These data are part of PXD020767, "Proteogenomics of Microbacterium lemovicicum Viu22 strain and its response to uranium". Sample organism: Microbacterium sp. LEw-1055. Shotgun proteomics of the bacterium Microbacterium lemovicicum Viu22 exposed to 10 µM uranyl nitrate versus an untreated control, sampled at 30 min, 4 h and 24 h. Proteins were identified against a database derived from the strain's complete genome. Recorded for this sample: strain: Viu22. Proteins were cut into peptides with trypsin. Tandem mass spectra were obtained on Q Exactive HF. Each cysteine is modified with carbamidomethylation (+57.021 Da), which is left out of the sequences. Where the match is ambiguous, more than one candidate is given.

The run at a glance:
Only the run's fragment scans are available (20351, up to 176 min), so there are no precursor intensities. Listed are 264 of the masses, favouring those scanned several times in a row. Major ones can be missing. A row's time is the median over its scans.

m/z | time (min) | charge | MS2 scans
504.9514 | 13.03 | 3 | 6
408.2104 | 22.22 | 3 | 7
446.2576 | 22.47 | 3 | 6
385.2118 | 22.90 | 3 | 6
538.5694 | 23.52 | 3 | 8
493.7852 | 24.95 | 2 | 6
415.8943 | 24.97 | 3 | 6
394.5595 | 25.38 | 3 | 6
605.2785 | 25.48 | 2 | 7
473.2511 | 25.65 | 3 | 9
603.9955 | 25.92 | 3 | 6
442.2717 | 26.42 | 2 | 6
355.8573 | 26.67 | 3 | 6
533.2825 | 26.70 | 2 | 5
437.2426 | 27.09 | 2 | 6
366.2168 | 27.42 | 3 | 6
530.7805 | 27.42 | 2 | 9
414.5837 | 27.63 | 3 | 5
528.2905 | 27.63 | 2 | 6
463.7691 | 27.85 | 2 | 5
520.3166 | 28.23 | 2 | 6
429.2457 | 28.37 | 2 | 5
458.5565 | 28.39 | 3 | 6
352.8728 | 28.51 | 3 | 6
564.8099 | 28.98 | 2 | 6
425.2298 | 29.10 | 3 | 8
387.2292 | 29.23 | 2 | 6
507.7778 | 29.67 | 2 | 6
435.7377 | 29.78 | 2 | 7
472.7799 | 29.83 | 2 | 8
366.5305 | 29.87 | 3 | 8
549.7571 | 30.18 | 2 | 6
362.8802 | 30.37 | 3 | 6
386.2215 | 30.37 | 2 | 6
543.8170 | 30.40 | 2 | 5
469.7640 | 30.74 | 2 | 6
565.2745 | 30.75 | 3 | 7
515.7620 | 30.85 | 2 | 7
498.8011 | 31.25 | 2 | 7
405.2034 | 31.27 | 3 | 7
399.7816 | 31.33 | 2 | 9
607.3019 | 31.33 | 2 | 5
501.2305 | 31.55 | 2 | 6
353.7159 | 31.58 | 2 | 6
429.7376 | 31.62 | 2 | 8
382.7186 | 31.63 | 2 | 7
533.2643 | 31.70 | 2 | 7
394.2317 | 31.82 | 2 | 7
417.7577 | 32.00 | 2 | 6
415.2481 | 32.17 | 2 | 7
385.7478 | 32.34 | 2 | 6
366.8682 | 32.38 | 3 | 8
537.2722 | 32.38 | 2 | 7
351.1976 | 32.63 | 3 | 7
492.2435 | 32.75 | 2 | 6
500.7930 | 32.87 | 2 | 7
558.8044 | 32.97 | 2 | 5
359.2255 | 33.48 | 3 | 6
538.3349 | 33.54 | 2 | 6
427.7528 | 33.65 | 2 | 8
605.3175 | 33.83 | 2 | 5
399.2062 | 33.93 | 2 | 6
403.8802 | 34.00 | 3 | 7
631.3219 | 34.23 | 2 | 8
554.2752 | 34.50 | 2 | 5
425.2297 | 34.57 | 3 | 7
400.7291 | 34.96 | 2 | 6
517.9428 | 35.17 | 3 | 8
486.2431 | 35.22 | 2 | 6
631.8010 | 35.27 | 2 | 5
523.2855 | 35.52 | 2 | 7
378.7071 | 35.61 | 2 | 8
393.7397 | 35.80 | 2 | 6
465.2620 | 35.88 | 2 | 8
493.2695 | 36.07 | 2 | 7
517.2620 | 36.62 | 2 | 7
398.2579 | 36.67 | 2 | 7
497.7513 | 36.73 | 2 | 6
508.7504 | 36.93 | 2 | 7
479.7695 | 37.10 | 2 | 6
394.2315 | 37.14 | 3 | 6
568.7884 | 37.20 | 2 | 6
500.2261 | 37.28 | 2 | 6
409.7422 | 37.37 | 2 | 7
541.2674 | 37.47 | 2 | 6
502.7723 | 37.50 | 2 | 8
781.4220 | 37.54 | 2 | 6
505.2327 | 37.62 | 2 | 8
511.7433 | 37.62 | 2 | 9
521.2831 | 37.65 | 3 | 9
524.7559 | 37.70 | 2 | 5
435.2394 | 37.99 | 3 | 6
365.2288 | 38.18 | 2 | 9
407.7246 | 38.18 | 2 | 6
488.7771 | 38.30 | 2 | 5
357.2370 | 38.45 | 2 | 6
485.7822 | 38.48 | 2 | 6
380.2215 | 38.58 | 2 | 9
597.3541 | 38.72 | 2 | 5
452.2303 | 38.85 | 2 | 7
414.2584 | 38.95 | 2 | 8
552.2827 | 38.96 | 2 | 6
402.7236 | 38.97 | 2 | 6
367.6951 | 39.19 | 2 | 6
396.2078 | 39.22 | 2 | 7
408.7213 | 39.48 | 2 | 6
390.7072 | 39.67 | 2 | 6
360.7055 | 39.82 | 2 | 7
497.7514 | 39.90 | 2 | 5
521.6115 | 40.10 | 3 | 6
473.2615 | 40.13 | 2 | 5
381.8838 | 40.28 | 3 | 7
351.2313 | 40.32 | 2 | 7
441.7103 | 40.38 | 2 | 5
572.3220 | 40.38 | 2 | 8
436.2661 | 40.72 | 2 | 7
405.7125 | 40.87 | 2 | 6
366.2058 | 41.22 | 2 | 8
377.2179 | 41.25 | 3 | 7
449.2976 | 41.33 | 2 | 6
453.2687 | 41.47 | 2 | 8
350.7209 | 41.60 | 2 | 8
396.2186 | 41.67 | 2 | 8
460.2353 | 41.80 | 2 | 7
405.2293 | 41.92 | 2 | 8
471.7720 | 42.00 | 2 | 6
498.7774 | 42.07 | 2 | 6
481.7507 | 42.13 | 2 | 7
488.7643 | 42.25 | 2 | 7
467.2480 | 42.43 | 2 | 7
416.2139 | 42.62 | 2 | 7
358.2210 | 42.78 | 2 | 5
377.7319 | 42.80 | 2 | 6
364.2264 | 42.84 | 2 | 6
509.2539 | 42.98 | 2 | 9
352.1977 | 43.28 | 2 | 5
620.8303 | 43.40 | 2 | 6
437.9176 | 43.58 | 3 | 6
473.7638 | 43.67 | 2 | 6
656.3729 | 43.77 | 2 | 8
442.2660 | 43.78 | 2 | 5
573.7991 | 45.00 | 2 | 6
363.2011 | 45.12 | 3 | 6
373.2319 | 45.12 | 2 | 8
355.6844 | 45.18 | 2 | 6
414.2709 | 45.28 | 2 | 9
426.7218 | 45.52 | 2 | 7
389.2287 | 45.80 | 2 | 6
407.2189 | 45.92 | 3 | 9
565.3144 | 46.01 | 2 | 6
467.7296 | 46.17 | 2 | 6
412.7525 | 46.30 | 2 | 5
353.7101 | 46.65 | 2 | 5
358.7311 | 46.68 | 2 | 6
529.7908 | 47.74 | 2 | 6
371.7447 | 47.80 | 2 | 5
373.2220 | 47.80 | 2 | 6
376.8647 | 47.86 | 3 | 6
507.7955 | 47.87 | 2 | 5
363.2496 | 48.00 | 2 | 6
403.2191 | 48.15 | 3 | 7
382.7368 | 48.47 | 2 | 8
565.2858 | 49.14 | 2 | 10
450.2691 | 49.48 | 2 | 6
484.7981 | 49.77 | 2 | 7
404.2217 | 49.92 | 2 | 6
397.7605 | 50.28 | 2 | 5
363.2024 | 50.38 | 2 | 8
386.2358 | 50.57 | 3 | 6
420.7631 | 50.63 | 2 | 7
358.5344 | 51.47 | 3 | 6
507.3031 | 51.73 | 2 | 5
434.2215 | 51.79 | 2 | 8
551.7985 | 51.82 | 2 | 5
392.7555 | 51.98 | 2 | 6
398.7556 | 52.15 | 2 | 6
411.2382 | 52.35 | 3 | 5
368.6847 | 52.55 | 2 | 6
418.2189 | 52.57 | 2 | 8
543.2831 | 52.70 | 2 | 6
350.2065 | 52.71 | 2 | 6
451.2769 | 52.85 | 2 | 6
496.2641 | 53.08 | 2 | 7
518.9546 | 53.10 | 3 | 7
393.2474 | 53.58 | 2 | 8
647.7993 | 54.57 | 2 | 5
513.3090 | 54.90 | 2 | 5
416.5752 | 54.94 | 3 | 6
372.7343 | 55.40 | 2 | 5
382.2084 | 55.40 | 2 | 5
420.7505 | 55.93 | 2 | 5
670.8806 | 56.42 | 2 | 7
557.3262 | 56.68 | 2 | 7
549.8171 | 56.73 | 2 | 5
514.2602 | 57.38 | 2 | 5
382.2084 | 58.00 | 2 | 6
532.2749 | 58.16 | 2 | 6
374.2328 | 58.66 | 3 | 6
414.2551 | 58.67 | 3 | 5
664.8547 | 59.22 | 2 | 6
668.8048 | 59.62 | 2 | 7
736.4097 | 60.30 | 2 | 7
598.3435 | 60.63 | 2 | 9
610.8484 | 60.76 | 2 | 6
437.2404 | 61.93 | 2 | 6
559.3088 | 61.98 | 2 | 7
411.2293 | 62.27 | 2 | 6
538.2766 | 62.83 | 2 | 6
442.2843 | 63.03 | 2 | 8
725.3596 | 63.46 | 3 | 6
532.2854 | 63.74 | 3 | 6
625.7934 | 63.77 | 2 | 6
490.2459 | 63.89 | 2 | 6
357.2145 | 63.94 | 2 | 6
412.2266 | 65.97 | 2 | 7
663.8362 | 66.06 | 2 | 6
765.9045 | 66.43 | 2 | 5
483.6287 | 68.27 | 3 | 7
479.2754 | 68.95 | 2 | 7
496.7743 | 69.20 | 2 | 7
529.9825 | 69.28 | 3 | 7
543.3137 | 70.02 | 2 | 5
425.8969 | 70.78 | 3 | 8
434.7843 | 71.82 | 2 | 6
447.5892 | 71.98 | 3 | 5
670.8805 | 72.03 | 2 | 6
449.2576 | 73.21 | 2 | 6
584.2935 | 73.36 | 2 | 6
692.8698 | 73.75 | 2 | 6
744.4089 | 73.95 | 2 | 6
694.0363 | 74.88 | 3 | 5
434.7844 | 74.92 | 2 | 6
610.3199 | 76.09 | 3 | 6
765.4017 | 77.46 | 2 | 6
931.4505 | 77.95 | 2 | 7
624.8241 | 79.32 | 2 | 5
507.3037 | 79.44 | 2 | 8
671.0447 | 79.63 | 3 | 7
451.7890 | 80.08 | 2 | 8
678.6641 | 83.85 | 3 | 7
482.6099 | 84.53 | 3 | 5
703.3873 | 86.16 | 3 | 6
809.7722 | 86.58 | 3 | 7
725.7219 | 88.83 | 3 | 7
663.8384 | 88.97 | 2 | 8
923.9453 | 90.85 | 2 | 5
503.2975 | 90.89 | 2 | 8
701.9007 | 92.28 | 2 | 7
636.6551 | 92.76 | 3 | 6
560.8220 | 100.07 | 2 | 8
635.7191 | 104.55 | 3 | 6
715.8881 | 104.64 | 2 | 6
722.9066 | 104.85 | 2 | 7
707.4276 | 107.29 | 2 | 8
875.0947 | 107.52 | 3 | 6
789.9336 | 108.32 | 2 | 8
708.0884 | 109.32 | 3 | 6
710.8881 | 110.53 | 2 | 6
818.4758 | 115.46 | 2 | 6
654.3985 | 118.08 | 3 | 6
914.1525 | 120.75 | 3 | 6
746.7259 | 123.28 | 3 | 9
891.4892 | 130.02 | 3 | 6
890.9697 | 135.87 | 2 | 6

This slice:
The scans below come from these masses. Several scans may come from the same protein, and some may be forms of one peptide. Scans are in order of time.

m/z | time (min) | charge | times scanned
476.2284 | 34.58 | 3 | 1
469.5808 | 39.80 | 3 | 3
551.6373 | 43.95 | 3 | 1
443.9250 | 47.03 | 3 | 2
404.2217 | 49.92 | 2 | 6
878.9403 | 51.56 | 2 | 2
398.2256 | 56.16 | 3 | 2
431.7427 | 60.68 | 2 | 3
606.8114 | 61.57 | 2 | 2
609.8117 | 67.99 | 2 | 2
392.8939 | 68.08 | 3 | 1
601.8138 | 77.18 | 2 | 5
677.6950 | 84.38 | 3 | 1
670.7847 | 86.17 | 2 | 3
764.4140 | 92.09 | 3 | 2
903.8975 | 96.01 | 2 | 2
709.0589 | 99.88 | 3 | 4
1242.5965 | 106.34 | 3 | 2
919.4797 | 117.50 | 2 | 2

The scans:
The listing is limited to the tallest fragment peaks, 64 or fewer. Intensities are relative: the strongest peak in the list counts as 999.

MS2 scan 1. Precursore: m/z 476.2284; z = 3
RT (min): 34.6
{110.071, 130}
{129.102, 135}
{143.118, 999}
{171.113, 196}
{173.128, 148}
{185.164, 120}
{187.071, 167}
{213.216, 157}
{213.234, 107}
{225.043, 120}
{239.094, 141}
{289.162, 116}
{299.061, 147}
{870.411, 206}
Leading candidate: AVADAEPAHFEGGR 60%
Interpreted peaks:
- y3+, 289.162
- y8+, 870.411
- b2+, 171.113
- a2+, 143.118
- internal AD, 187.071
- imm H, 110.071

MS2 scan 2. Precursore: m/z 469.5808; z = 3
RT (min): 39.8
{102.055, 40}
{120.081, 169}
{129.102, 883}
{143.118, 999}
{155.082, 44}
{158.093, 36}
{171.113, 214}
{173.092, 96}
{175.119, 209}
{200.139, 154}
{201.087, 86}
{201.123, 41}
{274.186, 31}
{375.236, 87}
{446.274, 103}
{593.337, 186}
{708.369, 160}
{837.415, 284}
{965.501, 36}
Leading candidate: AVEAAKEDFATVR 99%
Interpreted peaks:
- y1+, 175.119
- y2+, 274.186
- y3+, 375.236
- y4+, 446.274
- y5+, 593.337
- y6+, 708.369
- y7+, 837.415
- y8+, 965.501
- b2+, 171.113
- y1-NH3+, 158.093
- a2+, 143.118
- internal AT-H2O, 155.082
- internal AT, 173.092
- internal AK, 200.139
- internal EA, 201.087
- internal TV, 201.123
- imm E, 102.055
- imm F, 120.081

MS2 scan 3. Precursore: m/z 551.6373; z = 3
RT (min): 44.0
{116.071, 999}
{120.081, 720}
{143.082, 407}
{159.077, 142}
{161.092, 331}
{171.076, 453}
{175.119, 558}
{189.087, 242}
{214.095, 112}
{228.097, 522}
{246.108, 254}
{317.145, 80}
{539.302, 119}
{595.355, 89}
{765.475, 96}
Leading candidate: STGAFGGHGVILPQRR 90%
Interpreted peaks:
- y1+, 175.119
- y11++, 595.355
- b2+, 189.087
- b3+, 246.108
- b4+, 317.145
- y4-NH3+, 539.302
- y6-NH3+, 765.475
- b2-H2O+, 171.076
- b3-H2O+, 228.097
- a2+, 161.092
- internal TG, 159.077
- imm F, 120.081

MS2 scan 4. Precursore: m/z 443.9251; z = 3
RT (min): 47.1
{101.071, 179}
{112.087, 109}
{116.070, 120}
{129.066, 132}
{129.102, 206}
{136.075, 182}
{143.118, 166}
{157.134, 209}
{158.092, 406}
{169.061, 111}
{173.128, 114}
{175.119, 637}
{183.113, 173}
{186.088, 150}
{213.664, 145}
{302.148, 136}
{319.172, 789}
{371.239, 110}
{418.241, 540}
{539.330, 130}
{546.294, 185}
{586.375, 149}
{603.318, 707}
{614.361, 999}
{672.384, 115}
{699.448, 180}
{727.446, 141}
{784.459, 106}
Leading candidate: RITVSGLGQVGSR 99%
Interpreted peaks:
- y1+, 175.119
- y3+, 319.172
- y4+, 418.241
- y5+, 546.294
- y6+, 603.318
- b3+, 371.239
- b6+, 614.361
- b7+, 727.446
- b8+, 784.459
- y1-NH3+, 158.092
- y3-NH3+, 302.148
- b5-H2O+, 539.330
- a7+, 699.448
- internal GQ, 186.088
- imm Q, 101.071
- imm R-NH3, 112.087

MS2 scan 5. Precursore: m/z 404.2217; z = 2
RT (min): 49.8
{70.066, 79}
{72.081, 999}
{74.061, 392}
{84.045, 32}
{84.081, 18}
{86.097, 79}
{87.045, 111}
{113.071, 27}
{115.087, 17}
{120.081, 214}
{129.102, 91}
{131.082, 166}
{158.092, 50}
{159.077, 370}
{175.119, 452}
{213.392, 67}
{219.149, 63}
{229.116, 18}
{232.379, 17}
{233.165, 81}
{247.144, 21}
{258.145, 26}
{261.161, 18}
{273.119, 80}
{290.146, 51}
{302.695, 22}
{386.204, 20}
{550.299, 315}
Leading candidate: TGVFLDR 95%
Interpreted peaks:
- y1+, 175.119
- y2+, 290.146
- y4+, 550.299
- b2+, 159.077
- b3+, 258.145
- y1-NH3+, 158.092
- y2-NH3+, 273.119
- y3-NH3+, 386.204
- a1+, 74.061
- a2+, 131.082
- internal VF-CO, 219.149
- internal FL-CO, 233.165
- internal VF, 247.144
- internal FL, 261.161
- imm V, 72.081
- imm L/I, 86.097
- imm F, 120.081

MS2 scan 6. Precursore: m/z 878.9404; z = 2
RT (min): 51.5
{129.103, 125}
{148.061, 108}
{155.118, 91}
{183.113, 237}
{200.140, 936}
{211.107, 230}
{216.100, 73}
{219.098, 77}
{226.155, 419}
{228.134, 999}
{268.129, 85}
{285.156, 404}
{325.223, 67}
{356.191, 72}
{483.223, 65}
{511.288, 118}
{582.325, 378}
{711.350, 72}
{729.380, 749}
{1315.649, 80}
Leading candidate: NLGASGVEATQPKVDAAE 90%
Interpreted peaks:
- y1+, 148.061
- y2+, 219.098
- y7+, 729.380
- b2+, 228.134
- b3+, 285.156
- b4+, 356.191
- b2-NH3+, 211.107
- b3-NH3+, 268.129
- b6-NH3+, 483.223
- a2+, 200.140
- internal GAS, 216.100
- internal PK, 226.155
- internal PKV, 325.223
- internal PKVDA, 511.288
- internal PKVDAA, 582.325

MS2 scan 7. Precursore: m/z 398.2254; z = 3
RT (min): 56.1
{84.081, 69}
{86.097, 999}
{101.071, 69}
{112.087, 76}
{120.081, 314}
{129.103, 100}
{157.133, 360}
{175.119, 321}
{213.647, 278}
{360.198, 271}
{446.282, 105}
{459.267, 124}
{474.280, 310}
Leading candidate: RGLFLM[Oxidation]VGQR 90%
Interpreted peaks:
- y1+, 175.119
- y3+, 360.198
- y4+, 459.267
- b4+, 474.280
- imm L/I, 86.097
- imm Q, 101.071
- imm R-NH3, 112.087
- imm F, 120.081

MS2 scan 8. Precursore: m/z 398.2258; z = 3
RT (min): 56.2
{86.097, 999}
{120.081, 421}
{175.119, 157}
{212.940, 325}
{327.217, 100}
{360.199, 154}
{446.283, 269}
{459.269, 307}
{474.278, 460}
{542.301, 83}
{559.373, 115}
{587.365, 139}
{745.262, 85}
Same precursor as scan 7 and at about the same time. Shared peaks include that scan's b4+, y1+, y3+ and y4+.
Leading candidate: RGLFLM[Oxidation]VGQR 99%
Interpreted peaks:
- y1+, 175.119
- y3+, 360.199
- y4+, 459.269
- b3+, 327.217
- b4+, 474.278
- b5+, 587.365
- a5+, 559.373
- imm L/I, 86.097
- imm F, 120.081

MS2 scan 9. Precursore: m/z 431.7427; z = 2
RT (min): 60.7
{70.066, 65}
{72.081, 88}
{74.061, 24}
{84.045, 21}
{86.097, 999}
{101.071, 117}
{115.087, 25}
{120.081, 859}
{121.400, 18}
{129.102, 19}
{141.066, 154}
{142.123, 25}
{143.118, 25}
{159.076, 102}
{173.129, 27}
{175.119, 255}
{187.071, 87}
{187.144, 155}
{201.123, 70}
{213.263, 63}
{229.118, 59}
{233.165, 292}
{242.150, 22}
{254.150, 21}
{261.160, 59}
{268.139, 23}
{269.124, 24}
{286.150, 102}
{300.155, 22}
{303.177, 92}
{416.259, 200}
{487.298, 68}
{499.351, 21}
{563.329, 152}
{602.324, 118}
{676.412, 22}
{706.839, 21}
Leading candidate: ADLFLQR 99%
Interpreted peaks:
- y1+, 175.119
- y2+, 303.177
- y3+, 416.259
- y4+, 563.329
- y5+, 676.412
- b2+, 187.071
- b3+, 300.155
- y2-NH3+, 286.150
- a2+, 159.076
- internal DL-CO, 201.123
- internal DL, 229.118
- internal LF-CO, 233.165
- internal LQ, 242.150
- internal LF, 261.160
- imm Q-NH3, 84.045
- imm L/I, 86.097
- imm Q, 101.071
- imm F, 120.081

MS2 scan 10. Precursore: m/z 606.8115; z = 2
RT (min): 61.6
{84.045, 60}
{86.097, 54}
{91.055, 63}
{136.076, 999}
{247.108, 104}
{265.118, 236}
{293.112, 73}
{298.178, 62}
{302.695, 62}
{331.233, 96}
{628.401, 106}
Leading candidate: EYYEPTVLAK 90%
Interpreted peaks:
- y3+, 331.233
- y6+, 628.401
- b2+, 293.112
- a2+, 265.118
- internal PTV, 298.178
- imm E-H2O, 84.045
- imm L/I, 86.097
- imm Y, 136.076

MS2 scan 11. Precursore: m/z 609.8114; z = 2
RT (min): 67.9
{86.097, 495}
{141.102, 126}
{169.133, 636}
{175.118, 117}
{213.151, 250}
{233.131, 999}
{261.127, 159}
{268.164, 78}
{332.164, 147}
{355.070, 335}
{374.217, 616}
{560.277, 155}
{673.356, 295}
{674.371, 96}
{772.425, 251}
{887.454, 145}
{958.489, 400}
Leading candidate: M[Oxidation]IADVLADAGAR 99%
Interpreted peaks:
- y1+, 175.118
- y4+, 374.217
- y6+, 560.277
- y7+, 673.356
- y8+, 772.425
- y9+, 887.454
- y10+, 958.489
- b2+, 261.127
- b3+, 332.164
- b3-CH4SO+, 268.164
- a2+, 233.131
- imm L/I, 86.097

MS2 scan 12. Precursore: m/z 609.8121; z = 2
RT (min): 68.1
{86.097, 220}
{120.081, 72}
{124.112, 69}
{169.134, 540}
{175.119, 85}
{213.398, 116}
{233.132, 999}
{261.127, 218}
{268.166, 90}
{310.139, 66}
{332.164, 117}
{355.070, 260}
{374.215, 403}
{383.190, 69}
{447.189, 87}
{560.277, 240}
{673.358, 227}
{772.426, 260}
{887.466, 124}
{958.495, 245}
Same precursor as scan 11 and at about the same time. Recurring here: that scan's b3+, y1+, y4+, y6+, y7+, y8+, y9+ and y10+.
Leading candidate: M[Oxidation]IADVLADAGAR 99%
Interpreted peaks:
- y1+, 175.119
- y4+, 374.215
- y6+, 560.277
- y7+, 673.358
- y8+, 772.426
- y9+, 887.466
- y10+, 958.495
- b2+, 261.127
- b3+, 332.164
- b4+, 447.189
- b3-CH4SO+, 268.166
- b4-CH4SO+, 383.190
- a2+, 233.132
- imm L/I, 86.097

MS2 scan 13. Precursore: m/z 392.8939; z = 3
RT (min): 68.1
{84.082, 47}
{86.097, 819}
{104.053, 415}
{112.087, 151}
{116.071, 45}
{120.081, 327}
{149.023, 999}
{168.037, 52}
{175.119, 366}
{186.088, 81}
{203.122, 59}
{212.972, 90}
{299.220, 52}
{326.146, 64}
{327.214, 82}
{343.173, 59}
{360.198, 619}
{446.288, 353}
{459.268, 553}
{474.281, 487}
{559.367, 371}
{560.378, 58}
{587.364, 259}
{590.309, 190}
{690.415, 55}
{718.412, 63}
Against scan 7, the neutral mass is about 15.99 Da lighter. The peaks in common include that scan's b4+, y1+, y3+ and y4+.
Leading candidate: RGLFLMVGQR 99%
Interpreted peaks:
- y1+, 175.119
- y3+, 360.198
- y4+, 459.268
- y5+, 590.309
- b3+, 327.214
- b4+, 474.281
- b5+, 587.364
- b6+, 718.412
- y3-NH3+, 343.173
- a3+, 299.220
- a4+, 446.288
- a5+, 559.367
- a6+, 690.415
- internal GQ, 186.088
- imm L/I, 86.097
- imm M, 104.053
- imm R-NH3, 112.087
- imm F, 120.081

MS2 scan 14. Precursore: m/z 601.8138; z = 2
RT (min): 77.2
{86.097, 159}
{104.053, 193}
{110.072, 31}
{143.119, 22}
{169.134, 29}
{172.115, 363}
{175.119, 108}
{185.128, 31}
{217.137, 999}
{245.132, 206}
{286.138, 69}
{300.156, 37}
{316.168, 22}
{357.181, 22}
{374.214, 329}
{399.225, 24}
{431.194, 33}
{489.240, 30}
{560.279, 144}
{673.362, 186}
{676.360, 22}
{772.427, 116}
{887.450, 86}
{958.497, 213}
Relative to scan 11, the neutral mass is about 16.00 Da lighter. The peaks in common include scan 11's y1+, y4+, y6+, y7+, y8+, y9+ and y10+. Moved by the same mass: scan 11's b2+ to 245.132, b3+ to 316.168.
Leading candidate: MIADVLADAGAR 99%
Interpreted peaks:
- y1+, 175.119
- y4+, 374.214
- y5+, 489.240
- y6+, 560.279
- y7+, 673.362
- y8+, 772.427
- y9+, 887.450
- y10+, 958.497
- b2+, 245.132
- b3+, 316.168
- b4+, 431.194
- a2+, 217.137
- internal IA, 185.128
- internal ADV, 286.138
- internal IAD, 300.156
- internal IADV, 399.225
- imm L/I, 86.097
- imm M, 104.053

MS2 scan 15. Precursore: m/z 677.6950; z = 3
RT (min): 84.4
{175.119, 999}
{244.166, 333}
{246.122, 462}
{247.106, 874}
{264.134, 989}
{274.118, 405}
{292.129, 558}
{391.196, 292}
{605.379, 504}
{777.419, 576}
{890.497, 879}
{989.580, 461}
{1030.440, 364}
Leading candidate: QYVPTTASGHVIGDGILFR 90%
Interpreted peaks:
- y1+, 175.119
- y5+, 605.379
- y7+, 777.419
- y8+, 890.497
- y9+, 989.580
- b2+, 292.129
- b3+, 391.196
- b2-H2O+, 274.118
- a2+, 264.134

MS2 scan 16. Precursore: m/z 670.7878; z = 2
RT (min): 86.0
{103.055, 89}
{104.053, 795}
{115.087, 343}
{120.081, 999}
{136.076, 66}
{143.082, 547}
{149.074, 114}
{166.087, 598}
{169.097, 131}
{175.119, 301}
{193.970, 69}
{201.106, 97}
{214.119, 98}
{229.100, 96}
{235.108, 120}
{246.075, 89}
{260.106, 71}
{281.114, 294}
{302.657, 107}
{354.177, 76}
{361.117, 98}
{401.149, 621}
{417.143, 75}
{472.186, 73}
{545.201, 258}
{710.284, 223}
Leading candidate: no peptide assigned

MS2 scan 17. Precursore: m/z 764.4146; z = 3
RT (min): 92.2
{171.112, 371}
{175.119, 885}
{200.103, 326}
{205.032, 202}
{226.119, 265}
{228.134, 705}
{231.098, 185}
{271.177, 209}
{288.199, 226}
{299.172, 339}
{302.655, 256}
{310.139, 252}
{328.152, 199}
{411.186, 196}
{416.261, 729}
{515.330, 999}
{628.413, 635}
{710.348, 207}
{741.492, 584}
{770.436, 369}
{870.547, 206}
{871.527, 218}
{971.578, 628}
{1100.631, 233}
Leading candidate: AGVAAQETPPAPTETELLVQIR 99%
Interpreted peaks:
- y1+, 175.119
- y2+, 288.199
- y3+, 416.261
- y4+, 515.330
- y5+, 628.413
- y6+, 741.492
- y7+, 870.547
- y8+, 971.578
- y9+, 1100.631
- b3+, 228.134
- b4+, 299.172
- y2-NH3+, 271.177
- b8-H2O+, 710.348
- internal VA, 171.112
- internal AQ, 200.103
- internal ET, 231.098
- internal ETP-H2O, 310.139
- internal ETP, 328.152

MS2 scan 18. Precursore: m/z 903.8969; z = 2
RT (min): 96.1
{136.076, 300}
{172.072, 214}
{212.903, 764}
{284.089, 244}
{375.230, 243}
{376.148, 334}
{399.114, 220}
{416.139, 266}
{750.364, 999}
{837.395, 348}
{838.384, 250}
Leading candidate: NGEDMYLFSPYDVEK 90%
Interpreted peaks:
- y6+, 750.364
- y7+, 837.395
- b2+, 172.072
- b4+, 416.139
- b3-NH3+, 284.089
- b4-NH3+, 399.114
- internal PYD, 376.148
- imm Y, 136.076

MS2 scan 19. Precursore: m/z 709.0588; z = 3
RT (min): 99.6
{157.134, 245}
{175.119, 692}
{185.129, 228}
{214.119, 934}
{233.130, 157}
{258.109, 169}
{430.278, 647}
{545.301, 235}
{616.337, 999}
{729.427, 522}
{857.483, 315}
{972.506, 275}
Leading candidate: AAALANKELGTLDGAIADAIAR 90%
Interpreted peaks:
- y1+, 175.119
- y4+, 430.278
- y5+, 545.301
- y6+, 616.337
- y7+, 729.427
- y9+, 857.483
- y10+, 972.506
- b3+, 214.119
- internal AL-CO, 157.134
- internal AL, 185.129
- internal ADA, 258.109

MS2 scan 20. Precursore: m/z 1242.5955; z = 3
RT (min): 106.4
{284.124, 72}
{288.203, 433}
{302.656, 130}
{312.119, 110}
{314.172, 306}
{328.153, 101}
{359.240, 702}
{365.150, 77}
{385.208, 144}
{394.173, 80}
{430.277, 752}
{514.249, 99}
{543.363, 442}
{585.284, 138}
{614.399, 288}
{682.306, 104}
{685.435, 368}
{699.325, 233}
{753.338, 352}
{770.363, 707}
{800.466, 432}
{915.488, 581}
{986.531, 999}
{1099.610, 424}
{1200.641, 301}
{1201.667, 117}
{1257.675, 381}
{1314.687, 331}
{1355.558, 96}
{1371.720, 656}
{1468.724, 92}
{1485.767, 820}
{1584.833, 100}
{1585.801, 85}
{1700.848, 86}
Leading candidate: unknown

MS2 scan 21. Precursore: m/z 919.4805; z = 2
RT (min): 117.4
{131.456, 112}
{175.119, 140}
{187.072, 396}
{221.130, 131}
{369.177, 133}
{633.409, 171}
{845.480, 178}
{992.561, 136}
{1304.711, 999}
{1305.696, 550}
Leading candidate: GEVTFPAGSFPDFVIVR 80%; else GEVTFPAGSFPDFVLVR 10%
Interpreted peaks (first sequence):
- y1+, 175.119
- y5+, 633.409
- y7+, 845.480
- y8+, 992.561
- y12+, 1304.711
- b2+, 187.072
- b4-H2O+, 369.177

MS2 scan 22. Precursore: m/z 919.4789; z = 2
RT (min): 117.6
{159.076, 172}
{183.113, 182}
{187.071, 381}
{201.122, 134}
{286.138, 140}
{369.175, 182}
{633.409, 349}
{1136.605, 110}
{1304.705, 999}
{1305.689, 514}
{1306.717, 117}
Leading candidate: GEVTFPAGSFPDFVIVR 80%; else GEVTFPAGSFPDFVLVR 10%
Interpreted peaks (first sequence):
- y5+, 633.409
- y10+, 1136.605
- y12+, 1304.705
- b2+, 187.071
- b3+, 286.138
- b4-H2O+, 369.175
- a2+, 159.076
- internal VT-H2O, 183.113
- internal VT, 201.122

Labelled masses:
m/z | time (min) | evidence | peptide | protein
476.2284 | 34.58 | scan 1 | AVADAEPAHFEGGR (uncertain) | -
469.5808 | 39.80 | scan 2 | AVEAAKEDFATVR | frr
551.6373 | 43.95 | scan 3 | STGAFGGHGVILPQRR | -
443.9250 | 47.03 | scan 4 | RITVSGLGQVGSR | -
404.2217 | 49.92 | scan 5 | TGVFLDR | -
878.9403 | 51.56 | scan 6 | NLGASGVEATQPKVDAAE | -
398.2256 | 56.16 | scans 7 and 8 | RGLFLM[Oxidation]VGQR | -
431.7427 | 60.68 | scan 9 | ADLFLQR | gltX
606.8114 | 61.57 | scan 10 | EYYEPTVLAK | Ribonucleoside-diphosphate reductase (A0A147ESZ2)
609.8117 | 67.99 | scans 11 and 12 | M[Oxidation]IADVLADAGAR | frr
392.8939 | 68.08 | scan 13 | RGLFLMVGQR | -
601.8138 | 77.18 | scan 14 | MIADVLADAGAR | frr
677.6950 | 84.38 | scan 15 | QYVPTTASGHVIGDGILFR | -
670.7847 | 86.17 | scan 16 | not assigned | -
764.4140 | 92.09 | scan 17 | AGVAAQETPPAPTETELLVQIR | -
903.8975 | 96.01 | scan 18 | NGEDMYLFSPYDVEK | Ribonucleoside-diphosphate reductase (A0A147ESZ2)
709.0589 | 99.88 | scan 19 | AAALANKELGTLDGAIADAIAR | -
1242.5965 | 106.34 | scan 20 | not assigned | -
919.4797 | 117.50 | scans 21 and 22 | GEVTFPAGSFPDFVIVR (I or L uncertain) | gltX

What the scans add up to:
- Scans 2, 11, 12 and 14: 2 peptides of Ribosome-recycling factor (frr, A0A2T7W604, Microbacterium testaceum). These scans cover residues 1-12 and 16-28 of its 184 residues.
- Scans 9, 21 and 22: 2 peptides of Glutamate--tRNA ligase (gltX, A0A4Y3QLQ6, Microbacterium testaceum). These scans cover residues 183-199 and 276-282 of its 502 residues.
- Scans 10 and 18: 2 peptides of Ribonucleoside-diphosphate reductase (NS220_17100, A0A147ESZ2, Microbacterium testaceum). These scans cover residues 76-85 and 308-322 of its 718 residues.